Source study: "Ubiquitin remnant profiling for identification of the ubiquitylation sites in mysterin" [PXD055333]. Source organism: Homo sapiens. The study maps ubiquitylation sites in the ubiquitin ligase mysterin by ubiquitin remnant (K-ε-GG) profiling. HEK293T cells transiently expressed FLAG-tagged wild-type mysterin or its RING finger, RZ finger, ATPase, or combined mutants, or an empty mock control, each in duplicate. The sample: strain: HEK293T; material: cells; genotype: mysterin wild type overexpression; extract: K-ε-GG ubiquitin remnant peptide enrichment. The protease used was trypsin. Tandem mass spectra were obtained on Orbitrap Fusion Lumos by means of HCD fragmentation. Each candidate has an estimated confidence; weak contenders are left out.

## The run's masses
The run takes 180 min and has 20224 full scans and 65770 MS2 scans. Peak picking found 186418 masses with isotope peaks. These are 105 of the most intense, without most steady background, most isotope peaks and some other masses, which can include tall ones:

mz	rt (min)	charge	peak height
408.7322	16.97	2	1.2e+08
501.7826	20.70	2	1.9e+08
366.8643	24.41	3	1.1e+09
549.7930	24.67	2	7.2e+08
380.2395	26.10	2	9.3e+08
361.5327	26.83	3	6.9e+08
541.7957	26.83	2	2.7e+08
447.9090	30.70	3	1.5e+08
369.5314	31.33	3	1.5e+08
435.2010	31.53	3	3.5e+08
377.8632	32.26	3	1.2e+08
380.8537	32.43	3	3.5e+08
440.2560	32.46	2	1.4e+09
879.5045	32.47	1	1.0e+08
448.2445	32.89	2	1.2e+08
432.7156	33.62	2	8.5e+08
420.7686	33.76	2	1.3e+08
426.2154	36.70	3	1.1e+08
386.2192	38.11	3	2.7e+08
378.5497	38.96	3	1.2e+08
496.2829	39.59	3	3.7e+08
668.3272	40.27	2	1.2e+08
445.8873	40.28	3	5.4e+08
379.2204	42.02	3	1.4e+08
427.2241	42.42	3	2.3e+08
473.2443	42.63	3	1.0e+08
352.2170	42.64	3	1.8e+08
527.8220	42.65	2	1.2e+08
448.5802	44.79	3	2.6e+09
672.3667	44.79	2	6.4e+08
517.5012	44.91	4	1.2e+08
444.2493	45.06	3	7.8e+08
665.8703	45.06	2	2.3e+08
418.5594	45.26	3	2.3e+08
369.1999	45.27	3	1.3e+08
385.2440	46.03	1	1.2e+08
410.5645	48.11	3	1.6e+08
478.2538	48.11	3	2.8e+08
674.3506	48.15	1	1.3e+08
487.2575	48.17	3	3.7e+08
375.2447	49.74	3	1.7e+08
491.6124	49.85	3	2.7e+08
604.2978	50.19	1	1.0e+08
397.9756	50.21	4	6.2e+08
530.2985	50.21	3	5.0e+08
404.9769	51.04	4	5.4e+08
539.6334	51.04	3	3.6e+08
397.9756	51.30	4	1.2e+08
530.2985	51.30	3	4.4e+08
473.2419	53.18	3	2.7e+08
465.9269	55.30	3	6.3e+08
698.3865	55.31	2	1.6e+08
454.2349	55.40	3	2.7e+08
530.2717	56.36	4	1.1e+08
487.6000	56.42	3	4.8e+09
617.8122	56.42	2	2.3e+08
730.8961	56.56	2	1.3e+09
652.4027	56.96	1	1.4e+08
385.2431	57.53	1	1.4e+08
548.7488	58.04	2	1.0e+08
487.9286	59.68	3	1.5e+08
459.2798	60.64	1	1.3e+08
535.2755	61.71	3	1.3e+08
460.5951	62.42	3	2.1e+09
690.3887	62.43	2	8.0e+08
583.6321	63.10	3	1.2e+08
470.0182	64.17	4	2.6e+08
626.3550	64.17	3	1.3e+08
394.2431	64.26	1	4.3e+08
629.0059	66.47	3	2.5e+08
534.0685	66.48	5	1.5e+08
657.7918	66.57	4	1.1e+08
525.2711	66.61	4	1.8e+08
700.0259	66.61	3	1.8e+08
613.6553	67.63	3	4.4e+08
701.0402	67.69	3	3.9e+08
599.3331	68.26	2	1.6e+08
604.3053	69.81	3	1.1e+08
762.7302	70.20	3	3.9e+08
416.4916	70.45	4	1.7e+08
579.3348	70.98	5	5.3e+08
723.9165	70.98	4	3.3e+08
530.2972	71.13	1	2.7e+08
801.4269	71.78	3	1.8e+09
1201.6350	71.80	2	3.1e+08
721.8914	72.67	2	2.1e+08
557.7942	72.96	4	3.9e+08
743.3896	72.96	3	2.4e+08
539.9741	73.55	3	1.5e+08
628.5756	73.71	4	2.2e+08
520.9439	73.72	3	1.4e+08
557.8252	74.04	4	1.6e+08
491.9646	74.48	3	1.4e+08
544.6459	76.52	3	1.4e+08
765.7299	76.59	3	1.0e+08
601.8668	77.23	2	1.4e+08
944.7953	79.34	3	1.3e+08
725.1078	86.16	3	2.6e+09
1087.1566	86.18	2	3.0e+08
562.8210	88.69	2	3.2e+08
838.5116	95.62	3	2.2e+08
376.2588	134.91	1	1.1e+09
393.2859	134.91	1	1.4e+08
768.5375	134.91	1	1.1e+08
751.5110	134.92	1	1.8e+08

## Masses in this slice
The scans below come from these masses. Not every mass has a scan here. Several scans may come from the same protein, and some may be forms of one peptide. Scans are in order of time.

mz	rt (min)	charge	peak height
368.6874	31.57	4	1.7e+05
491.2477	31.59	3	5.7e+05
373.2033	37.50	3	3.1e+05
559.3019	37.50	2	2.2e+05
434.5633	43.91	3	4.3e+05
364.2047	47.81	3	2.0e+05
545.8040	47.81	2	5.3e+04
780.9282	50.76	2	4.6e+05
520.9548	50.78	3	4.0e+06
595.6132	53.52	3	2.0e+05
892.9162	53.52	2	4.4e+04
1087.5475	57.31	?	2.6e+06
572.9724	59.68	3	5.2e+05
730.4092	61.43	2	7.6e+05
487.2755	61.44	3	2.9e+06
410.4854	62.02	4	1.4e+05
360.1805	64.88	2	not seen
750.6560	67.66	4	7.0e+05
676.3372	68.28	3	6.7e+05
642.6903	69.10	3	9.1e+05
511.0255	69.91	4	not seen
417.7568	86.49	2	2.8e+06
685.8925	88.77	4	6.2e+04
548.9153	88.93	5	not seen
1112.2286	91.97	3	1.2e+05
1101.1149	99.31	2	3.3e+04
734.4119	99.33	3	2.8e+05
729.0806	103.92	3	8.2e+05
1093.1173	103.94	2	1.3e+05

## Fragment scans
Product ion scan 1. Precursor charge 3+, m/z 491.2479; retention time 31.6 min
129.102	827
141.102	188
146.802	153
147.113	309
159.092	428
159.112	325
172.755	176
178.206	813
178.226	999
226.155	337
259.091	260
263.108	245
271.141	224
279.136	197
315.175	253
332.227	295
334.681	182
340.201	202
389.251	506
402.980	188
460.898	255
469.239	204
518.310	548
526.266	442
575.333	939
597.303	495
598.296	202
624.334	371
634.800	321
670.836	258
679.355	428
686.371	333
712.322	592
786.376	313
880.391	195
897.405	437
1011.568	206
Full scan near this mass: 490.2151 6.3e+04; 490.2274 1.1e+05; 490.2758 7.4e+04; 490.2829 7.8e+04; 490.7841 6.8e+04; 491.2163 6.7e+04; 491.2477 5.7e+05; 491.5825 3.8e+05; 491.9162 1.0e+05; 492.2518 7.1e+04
Rank 1: KPNEGADGQWK[GG]K
P(correct): 98%
Protein: SERPINE1 mRNA-binding protein 1 (SERBP1, Q8NC51)
Identified fragments:
- 129.102: y1-H2O
- 147.113: y1
- 159.092: imm. W
- 226.155: b2
- 340.201: b3
- 389.251: y2
- 469.239: b4
- 526.266: b5
- 575.333: y3
- 597.303: b6
- 686.371: y4-NH3
- 712.322: b7
- 880.391: b9-NH3
- 897.405: b9

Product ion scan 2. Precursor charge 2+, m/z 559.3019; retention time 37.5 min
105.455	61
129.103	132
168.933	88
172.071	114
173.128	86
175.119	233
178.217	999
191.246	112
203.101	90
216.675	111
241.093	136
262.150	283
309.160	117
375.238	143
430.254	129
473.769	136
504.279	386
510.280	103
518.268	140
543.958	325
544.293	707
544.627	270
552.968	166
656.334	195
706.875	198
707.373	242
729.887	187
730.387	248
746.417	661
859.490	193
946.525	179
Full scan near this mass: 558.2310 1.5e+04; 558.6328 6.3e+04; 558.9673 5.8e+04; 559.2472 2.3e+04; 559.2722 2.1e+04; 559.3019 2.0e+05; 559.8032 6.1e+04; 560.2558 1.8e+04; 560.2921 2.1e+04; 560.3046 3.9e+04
Rank 1: GNSIK[GG]ESIR
P(correct): 99%
Protein: COP9 signalosome complex subunit 1 (GPS1, Q13098)
Identified fragments:
- 172.071: b2
- 175.119: y1
- 241.093: b3-H2O
- 375.238: y3
- 430.254: y6(2+)
- 473.769: y7(2+)
- 504.279: y4
- 746.417: y5
- 946.525: y7

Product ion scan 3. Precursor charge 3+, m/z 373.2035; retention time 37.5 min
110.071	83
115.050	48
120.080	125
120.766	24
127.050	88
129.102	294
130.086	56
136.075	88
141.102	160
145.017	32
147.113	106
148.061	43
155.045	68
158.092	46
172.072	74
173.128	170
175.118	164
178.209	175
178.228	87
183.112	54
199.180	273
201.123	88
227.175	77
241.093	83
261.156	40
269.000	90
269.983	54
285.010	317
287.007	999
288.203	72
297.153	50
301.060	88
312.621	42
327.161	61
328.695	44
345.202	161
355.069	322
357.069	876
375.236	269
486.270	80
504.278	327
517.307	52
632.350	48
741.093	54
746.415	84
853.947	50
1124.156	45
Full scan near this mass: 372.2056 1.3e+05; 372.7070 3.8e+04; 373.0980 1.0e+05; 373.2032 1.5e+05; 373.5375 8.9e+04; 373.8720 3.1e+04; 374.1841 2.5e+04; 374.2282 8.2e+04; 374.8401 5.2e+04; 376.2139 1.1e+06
Same neutral mass as scan 2, at another charge and at about the same time. Recurring here: scan 2's b2, y1, y3, y4 and y5.
Rank 1: GNSIK[GG]ESIR
P(correct): 99%
Protein: COP9 signalosome complex subunit 1 (GPS1, Q13098)
Identified fragments:
- 155.045: b2-NH3
- 158.092: y1-NH3
- 172.072: b2
- 175.118: y1
- 241.093: b3-H2O
- 288.203: y2
- 375.236: y3
- 486.270: y4-H2O
- 504.278: y4
- 746.415: y5

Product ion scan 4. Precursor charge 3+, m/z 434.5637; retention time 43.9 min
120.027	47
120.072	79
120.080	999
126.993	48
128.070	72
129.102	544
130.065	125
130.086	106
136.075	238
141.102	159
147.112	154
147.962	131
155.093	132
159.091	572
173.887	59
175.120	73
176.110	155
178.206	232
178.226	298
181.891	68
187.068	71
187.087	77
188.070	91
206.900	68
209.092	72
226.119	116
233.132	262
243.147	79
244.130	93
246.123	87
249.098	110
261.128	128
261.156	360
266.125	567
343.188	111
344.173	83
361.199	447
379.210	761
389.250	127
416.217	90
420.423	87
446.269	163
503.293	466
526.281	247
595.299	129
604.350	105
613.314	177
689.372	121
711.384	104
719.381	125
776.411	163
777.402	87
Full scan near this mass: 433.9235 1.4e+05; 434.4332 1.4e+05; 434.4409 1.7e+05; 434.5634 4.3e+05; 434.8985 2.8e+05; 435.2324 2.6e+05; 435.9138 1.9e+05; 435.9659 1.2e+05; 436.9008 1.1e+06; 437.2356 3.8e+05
Rank 1: HQIFSWK[GG]NK
P(correct): 99%
Protein: Probable ATP-dependent RNA helicase DDX60 (DDX60, Q8IY21)
Identified fragments:
- 120.080: imm. F
- 129.102: y1-H2O
- 130.086: y1-NH3
- 147.112: y1
- 159.091: imm. W
- 243.147: y2-H2O
- 244.130: y2-NH3
- 249.098: b2-NH3
- 261.156: y2
- 266.125: b2
- 361.199: b3-H2O
- 379.210: b3
- 503.293: y3
- 526.281: b4
- 595.299: b5-H2O
- 613.314: b5
- 689.372: y4
- 776.411: y5

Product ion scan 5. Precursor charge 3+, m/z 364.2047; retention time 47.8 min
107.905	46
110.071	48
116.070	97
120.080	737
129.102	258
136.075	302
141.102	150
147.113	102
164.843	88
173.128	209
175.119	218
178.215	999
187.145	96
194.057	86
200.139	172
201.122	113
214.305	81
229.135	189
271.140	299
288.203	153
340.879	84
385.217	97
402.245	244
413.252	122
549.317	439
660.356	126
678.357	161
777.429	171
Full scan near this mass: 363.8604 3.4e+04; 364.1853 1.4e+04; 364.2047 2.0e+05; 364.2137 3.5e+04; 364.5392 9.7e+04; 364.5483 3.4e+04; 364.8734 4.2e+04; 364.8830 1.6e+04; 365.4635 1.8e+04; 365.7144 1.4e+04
Rank 1: AK[GG]VEFNIR
P(correct): 99%
Protein: SERPINE1 mRNA-binding protein 1 (SERBP1, Q8NC51)
Identified fragments:
- 120.080: imm. F
- 175.119: y1
- 288.203: y2
- 385.217: y3-NH3
- 402.245: y3
- 413.252: b3
- 549.317: y4
- 660.356: y5-H2O
- 678.357: y5
- 777.429: y6

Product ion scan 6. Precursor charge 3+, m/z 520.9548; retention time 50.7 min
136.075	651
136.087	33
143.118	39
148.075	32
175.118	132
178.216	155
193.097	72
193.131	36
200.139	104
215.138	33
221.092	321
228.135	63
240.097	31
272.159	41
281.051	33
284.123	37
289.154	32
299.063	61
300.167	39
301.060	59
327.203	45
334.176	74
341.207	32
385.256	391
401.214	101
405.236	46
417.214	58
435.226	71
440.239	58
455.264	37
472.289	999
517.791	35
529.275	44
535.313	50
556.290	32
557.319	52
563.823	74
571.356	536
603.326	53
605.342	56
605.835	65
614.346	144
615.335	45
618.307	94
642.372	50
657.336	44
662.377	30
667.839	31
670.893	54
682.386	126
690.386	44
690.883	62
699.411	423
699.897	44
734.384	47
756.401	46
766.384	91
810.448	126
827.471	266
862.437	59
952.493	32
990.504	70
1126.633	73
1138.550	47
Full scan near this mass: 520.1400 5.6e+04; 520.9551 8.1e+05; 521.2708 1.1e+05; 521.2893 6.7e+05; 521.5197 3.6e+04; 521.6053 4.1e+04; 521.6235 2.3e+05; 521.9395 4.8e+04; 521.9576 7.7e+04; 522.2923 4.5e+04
Rank 1: YGLTGK[GG]QQVSPIR
P(correct): 99%
Protein: ATP-binding cassette sub-family F member 2 (ABCF2, Q9UG63)
Identified fragments:
- 136.075: imm. Y
- 175.118: y1
- 193.097: a2
- 193.131: y3(2+)
- 215.138: int. LT
- 221.092: b2
- 228.135: y4-NH3(2+)
- 272.159: int. GLT
- 300.167: int. GK[GG]
- 334.176: b3
- 341.207: y6-H2O(2+)
- 385.256: y3
- 401.214: int. TGK[GG]
- 405.236: y7-H2O(2+)
- 417.214: b4-H2O
- 435.226: b4
- 455.264: y4-NH3
- 472.289: y4
- 529.275: int. TGK[GG]Q
- 535.313: y8(2+)
- 563.823: y9(2+)
- 571.356: y5
- 605.342: y10-H2O(2+)
- 605.835: y10-NH3(2+)
- 614.346: y10(2+)
- 662.377: y11-NH3(2+)
- 670.893: y11(2+)
- 682.386: y6-NH3
- 690.386: y12-H2O(2+)
- 690.883: y12-NH3(2+)
- 699.411: y6
- 734.384: b6
- 810.448: y7-NH3
- 827.471: y7
- 862.437: b7
- 990.504: b8
- 1126.633: y9

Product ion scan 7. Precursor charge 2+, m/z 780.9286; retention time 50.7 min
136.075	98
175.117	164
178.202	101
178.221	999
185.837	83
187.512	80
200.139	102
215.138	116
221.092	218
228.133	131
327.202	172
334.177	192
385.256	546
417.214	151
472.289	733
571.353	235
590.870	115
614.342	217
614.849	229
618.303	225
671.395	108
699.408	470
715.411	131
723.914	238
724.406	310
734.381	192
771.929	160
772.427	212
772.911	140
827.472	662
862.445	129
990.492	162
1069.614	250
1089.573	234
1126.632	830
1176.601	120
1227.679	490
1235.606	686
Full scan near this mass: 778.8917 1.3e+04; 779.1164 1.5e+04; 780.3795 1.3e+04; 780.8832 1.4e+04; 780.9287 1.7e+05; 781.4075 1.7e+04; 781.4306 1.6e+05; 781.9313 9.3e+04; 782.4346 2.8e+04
Same neutral mass as scan 6, in a different charge state and at about the same time. Recurring here: that scan's y1, y3, y4, y5, y6, y7, y9 and y10(2+).
Rank 1: YGLTGK[GG]QQVSPIR
P(correct): 99%
Protein: ATP-binding cassette sub-family F member 2 (ABCF2, Q9UG63)
Identified fragments:
- 136.075: imm. Y
- 175.117: y1
- 200.139: int. QV-CO
- 215.138: int. LT
- 221.092: b2
- 228.133: int. QV
- 334.177: b3
- 385.256: y3
- 417.214: b4-H2O
- 472.289: y4
- 571.353: y5
- 614.342: y10(2+)
- 614.849: y10(2+) 13C
- 699.408: y6
- 734.381: b6
- 771.929: prec-H2O(2+)
- 772.427: prec-NH3(2+)
- 827.472: y7
- 862.445: b7
- 990.492: b8
- 1069.614: y8
- 1089.573: b9
- 1126.632: y9
- 1176.601: b10
- 1227.679: y10

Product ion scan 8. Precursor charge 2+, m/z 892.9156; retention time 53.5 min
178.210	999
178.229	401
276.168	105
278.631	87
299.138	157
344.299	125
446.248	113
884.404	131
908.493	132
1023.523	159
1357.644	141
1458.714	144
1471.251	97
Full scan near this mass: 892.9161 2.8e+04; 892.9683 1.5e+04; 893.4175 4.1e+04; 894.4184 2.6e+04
Rank 1: YYTGNYDQYVK[GG]TR
P(correct): 90%
Protein: ATP-binding cassette sub-family F member 2 (ABCF2, Q9UG63)
Identified fragments:
- 276.168: y2
- 299.138: a2
- 884.404: prec-NH3(2+)
- 908.493: y6
- 1023.523: y7
- 1357.644: y10
- 1458.714: y11

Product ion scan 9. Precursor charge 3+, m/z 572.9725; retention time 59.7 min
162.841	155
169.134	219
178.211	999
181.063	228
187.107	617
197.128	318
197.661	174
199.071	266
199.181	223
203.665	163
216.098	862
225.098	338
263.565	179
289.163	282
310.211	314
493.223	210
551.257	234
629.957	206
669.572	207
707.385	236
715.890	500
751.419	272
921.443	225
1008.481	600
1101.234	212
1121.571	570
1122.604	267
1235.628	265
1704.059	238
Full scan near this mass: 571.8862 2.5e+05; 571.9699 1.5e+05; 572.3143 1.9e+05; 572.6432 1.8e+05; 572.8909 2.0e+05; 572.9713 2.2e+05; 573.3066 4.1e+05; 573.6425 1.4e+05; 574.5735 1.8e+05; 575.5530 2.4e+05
Rank 1: SQAPVLLSQK[GG]FDNR
P(correct): 99%
Protein: Probable ATP-dependent RNA helicase DDX60 (DDX60, Q8IY21)
Identified fragments:
- 169.134: int. PV-CO
- 197.128: int. PV
- 199.071: b2-NH3
- 216.098: b2
- 289.163: y2
- 310.211: int. PVL
- 551.257: y4
- 707.385: y11-NH3(2+)
- 715.890: y11(2+)
- 751.419: y12(2+)
- 921.443: y6
- 1008.481: y7
- 1121.571: y8

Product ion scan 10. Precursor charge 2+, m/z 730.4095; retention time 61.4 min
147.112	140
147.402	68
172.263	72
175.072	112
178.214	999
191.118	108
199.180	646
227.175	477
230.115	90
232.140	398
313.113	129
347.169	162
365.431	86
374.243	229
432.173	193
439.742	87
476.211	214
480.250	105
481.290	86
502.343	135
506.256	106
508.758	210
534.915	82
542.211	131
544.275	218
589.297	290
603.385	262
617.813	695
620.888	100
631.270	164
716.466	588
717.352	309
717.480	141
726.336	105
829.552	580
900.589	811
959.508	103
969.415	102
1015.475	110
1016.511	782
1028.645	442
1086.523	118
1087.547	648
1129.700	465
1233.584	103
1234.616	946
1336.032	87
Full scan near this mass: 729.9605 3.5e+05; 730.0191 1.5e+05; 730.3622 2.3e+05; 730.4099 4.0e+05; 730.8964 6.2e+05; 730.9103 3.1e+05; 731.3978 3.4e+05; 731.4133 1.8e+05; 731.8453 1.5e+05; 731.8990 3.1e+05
Rank 1: DSQTQAILTK[GG]LK
P(correct): 95%
Alternatives: DSQTQAILTKLK[GG] - 5%
The fragments leave the site open.
Protein: COP9 signalosome complex subunit 1 (GPS1, Q13098)
Identified fragments (top candidate):
- 147.112: y1
- 175.072: a2
- 313.113: b3-H2O
- 432.173: b4
- 502.343: y3
- 603.385: y4
- 631.270: b6
- 716.466: y5
- 726.336: b7-H2O
- 829.552: y6
- 900.589: y7
- 1028.645: y8
- 1129.700: y9

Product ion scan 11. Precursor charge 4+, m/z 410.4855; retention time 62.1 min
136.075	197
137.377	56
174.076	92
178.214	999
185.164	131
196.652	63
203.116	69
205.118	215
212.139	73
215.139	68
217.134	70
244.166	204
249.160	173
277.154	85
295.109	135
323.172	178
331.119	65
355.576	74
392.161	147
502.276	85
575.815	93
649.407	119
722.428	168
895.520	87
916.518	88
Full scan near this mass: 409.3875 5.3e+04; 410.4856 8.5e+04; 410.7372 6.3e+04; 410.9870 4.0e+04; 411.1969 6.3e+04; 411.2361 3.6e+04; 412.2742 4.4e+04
Rank 1: LYLVFSK[GG]EELRK
P(correct): 80%
Alternatives: LYLVFSKEELRK[GG] - 5%
The fragments leave the site open.
Protein: Nuclear pore complex protein Nup107 (NUP107, P57740)
Identified fragments (top candidate):
- 136.075: imm. Y
- 249.160: a2
- 277.154: b2
- 502.276: y7(2+)
- 575.815: y8(2+)
- 916.518: y6

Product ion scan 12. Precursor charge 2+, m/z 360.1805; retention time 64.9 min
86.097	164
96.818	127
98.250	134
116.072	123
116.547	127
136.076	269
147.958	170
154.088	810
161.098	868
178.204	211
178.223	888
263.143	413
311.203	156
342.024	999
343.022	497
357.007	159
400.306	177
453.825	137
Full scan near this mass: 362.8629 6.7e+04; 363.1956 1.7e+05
Rank 1: no peptide assigned

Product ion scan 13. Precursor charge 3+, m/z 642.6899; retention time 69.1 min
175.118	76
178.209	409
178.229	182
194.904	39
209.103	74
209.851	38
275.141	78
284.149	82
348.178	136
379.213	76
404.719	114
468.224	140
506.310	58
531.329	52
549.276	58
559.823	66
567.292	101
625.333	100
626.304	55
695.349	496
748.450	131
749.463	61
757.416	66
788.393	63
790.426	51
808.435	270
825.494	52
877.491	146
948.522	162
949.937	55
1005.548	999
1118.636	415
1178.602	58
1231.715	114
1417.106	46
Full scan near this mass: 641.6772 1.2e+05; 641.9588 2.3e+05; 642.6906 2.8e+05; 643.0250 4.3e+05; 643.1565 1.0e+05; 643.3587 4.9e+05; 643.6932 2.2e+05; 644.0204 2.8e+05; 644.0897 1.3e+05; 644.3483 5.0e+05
Rank 1: HAASTVQILGAEK[GG]ALFR
P(correct): 99%
Protein: Nucleolar protein 58 (NOP58, Q9Y2X3)
Identified fragments:
- 175.118: y1
- 209.103: b2
- 275.141: b6-H2O(2+)
- 284.149: b6(2+)
- 348.178: b7(2+)
- 404.719: b8(2+)
- 468.224: b5
- 506.310: y4
- 549.276: b6-H2O
- 559.823: y9(2+)
- 567.292: b6
- 695.349: b7
- 748.450: y5
- 790.426: b8-H2O
- 808.435: b8
- 877.491: y6
- 948.522: y7
- 1005.548: y8
- 1118.636: y9
- 1178.602: b12
- 1231.715: y10

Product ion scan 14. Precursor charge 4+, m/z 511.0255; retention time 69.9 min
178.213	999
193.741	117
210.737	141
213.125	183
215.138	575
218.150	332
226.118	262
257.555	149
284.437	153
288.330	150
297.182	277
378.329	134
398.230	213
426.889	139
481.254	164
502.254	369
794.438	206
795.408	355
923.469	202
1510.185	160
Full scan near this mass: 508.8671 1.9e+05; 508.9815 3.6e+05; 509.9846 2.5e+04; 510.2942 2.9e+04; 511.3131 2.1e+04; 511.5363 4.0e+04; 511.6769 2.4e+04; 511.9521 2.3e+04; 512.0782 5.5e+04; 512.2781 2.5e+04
Rank 1: no confident match

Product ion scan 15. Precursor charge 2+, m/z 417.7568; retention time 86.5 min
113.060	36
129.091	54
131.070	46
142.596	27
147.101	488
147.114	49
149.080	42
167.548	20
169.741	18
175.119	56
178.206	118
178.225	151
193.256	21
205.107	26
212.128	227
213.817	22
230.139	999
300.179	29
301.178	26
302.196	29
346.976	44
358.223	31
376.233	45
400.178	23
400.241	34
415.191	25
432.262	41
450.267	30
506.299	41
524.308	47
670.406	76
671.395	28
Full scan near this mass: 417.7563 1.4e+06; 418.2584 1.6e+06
Rank 1: not identified

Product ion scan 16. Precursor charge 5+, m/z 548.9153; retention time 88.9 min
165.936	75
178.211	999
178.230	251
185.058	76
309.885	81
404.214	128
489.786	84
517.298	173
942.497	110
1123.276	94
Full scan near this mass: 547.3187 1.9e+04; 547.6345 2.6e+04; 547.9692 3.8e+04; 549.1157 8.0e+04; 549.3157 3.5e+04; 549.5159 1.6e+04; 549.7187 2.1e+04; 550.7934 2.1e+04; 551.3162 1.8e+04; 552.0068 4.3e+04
Rank 1: LIAHAGSLLNLAK[GG]HAASTVQILGAEK
P(correct): 60%
Protein: Nucleolar protein 58 (NOP58, Q9Y2X3), if the peptide is right
Identified fragments:
- 404.214: y4
- 517.298: y5

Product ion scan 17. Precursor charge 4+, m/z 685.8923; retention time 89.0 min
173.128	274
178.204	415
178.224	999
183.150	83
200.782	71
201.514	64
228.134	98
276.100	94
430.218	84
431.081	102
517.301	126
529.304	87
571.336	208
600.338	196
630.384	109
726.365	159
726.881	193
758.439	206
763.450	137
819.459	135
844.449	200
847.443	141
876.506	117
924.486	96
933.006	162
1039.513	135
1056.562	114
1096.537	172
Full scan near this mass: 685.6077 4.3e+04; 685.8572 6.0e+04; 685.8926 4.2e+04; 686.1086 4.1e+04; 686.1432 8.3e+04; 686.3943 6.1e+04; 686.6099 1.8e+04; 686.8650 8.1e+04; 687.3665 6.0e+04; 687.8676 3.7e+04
Rank 1: LIAHAGSLLNLAK[GG]HAASTVQILGAEK
P(correct): 90%
Protein: Nucleolar protein 58 (NOP58, Q9Y2X3)
Identified fragments:
- 517.301: y5
- 630.384: y6
- 758.439: y7
- 763.450: b8
- 819.459: y15(2+)
- 876.506: y25(3+)
- 933.006: y17(2+)

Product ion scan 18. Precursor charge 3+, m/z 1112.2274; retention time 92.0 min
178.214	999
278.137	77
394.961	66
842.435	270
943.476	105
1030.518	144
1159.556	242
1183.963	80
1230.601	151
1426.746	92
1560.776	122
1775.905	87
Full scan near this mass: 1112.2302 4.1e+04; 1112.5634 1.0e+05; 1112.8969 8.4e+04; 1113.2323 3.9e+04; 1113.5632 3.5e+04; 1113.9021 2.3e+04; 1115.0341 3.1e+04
Rank 1: VSVYLQNWSHVLSYVSK[GG]AESTPEIAEQR
P(correct): 90%
Protein: COP9 signalosome complex subunit 1 (GPS1, Q13098)
Identified fragments:
- 842.435: y7
- 943.476: y8
- 1030.518: y9
- 1159.556: y10
- 1230.601: y11
- 1426.746: b12
- 1775.905: b15

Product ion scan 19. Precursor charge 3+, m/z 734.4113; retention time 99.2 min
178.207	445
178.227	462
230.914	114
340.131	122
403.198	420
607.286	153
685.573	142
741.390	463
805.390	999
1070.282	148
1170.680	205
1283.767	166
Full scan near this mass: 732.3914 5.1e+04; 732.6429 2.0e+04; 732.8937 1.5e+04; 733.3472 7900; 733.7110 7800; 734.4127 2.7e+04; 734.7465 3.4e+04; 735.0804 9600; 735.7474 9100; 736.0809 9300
Rank 1: STLLK[GG]LLTGELLPTDGM[Oxidation]IR
P(correct): 60%
Protein: ATP-binding cassette sub-family F member 2 (ABCF2, Q9UG63), if the peptide is right
Identified fragments:
- 403.198: y7(2+)
- 607.286: y5
- 741.390: y7-CH4SO
- 805.390: y7
- 1170.680: b10
- 1283.767: b11

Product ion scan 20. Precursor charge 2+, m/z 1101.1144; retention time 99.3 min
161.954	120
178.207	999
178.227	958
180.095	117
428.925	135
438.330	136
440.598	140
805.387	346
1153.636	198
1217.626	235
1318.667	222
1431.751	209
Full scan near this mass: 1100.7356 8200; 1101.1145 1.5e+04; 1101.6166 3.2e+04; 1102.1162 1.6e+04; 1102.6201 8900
Rank 1: STLLK[GG]LLTGELLPTDGM[Oxidation]IR
P(correct): 60%
Protein: ATP-binding cassette sub-family F member 2 (ABCF2, Q9UG63), if the peptide is right
Identified fragments:
- 805.387: y7
- 1153.636: b10-NH3
- 1217.626: y11
- 1318.667: y12
- 1431.751: y13

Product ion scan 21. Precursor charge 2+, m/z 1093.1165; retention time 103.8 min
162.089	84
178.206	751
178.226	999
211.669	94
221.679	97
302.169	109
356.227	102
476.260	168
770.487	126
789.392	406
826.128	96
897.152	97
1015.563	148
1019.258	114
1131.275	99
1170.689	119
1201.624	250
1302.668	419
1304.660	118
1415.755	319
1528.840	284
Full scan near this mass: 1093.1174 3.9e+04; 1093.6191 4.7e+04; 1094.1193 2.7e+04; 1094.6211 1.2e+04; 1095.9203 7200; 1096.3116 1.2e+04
Rank 1: STLLK[GG]LLTGELLPTDGMIR
P(correct): 90%
Protein: ATP-binding cassette sub-family F member 2 (ABCF2, Q9UG63)
Identified fragments:
- 302.169: b3
- 356.227: int. LK[GG]
- 476.260: y4
- 770.487: b6
- 789.392: y7
- 1015.563: y9
- 1170.689: b10
- 1201.624: y11
- 1302.668: y12
- 1415.755: y13
- 1528.840: y14

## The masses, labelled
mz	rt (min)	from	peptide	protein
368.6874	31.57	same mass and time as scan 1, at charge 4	KPNEGADGQWK[GG]K	SERBP1
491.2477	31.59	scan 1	KPNEGADGQWK[GG]K	SERBP1
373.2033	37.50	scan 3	GNSIK[GG]ESIR	GPS1
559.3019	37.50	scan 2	GNSIK[GG]ESIR	GPS1
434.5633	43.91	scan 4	HQIFSWK[GG]NK	DDX60
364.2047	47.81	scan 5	AK[GG]VEFNIR	SERBP1
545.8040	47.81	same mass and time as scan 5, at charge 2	AK[GG]VEFNIR	SERBP1
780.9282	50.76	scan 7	YGLTGK[GG]QQVSPIR	ABCF2
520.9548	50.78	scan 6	YGLTGK[GG]QQVSPIR	ABCF2
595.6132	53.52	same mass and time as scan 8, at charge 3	YYTGNYDQYVK[GG]TR	ABCF2
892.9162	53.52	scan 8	YYTGNYDQYVK[GG]TR	ABCF2
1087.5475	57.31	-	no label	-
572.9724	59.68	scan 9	SQAPVLLSQK[GG]FDNR	DDX60
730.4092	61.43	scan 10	DSQTQAILTK[GG]LK (site uncertain)	GPS1
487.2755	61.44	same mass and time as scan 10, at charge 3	DSQTQAILTK[GG]LK (site uncertain)	GPS1
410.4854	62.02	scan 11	LYLVFSK[GG]EELRK (site uncertain)	NUP107
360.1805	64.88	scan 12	no label	-
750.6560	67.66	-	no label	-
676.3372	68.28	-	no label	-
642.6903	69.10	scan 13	HAASTVQILGAEK[GG]ALFR	NOP58
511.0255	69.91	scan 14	no label	-
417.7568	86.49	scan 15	no label	-
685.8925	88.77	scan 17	LIAHAGSLLNLAK[GG]HAASTVQILGAEK	NOP58
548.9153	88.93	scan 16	LIAHAGSLLNLAK[GG]HAASTVQILGAEK (uncertain)	NOP58, if the peptide is right
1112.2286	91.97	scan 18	VSVYLQNWSHVLSYVSK[GG]AESTPEIAEQR	GPS1
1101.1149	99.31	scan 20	STLLK[GG]LLTGELLPTDGM[Oxidation]IR (uncertain)	ABCF2, if the peptide is right
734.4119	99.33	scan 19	STLLK[GG]LLTGELLPTDGM[Oxidation]IR (uncertain)	ABCF2, if the peptide is right
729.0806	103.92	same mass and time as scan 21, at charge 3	STLLK[GG]LLTGELLPTDGMIR	ABCF2
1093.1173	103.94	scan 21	STLLK[GG]LLTGELLPTDGMIR	ABCF2

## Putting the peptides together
- Scans 1 and 5: 2 peptides of SERPINE1 mRNA-binding protein 1 (SERBP1, Q8NC51). These scans cover residues 302-321 of its 408 residues.
- Scans 2, 3, 10 and 18: 3 peptides of COP9 signalosome complex subunit 1 (GPS1, Q13098). These scans cover residues 154-162, 208-235 and 239-250 of its 491 residues.
- Scans 4 and 9: 2 peptides of Probable ATP-dependent RNA helicase DDX60 (DDX60, Q8IY21). These scans cover residues 196-204 and 1619-1632 of its 1712 residues.
- Scans 6, 7, 8 and 21: 3 peptides of ATP-binding cassette sub-family F member 2 (ABCF2, Q9UG63). These scans cover residues 305-317, 437-455 and 503-515 of its 623 residues. Scans 19 and 20 may belong here too.
- Scans 13 and 17: 2 peptides of Nucleolar protein 58 (NOP58, Q9Y2X3). These scans cover residues 298-327 of its 529 residues. Scan 16 may belong here too.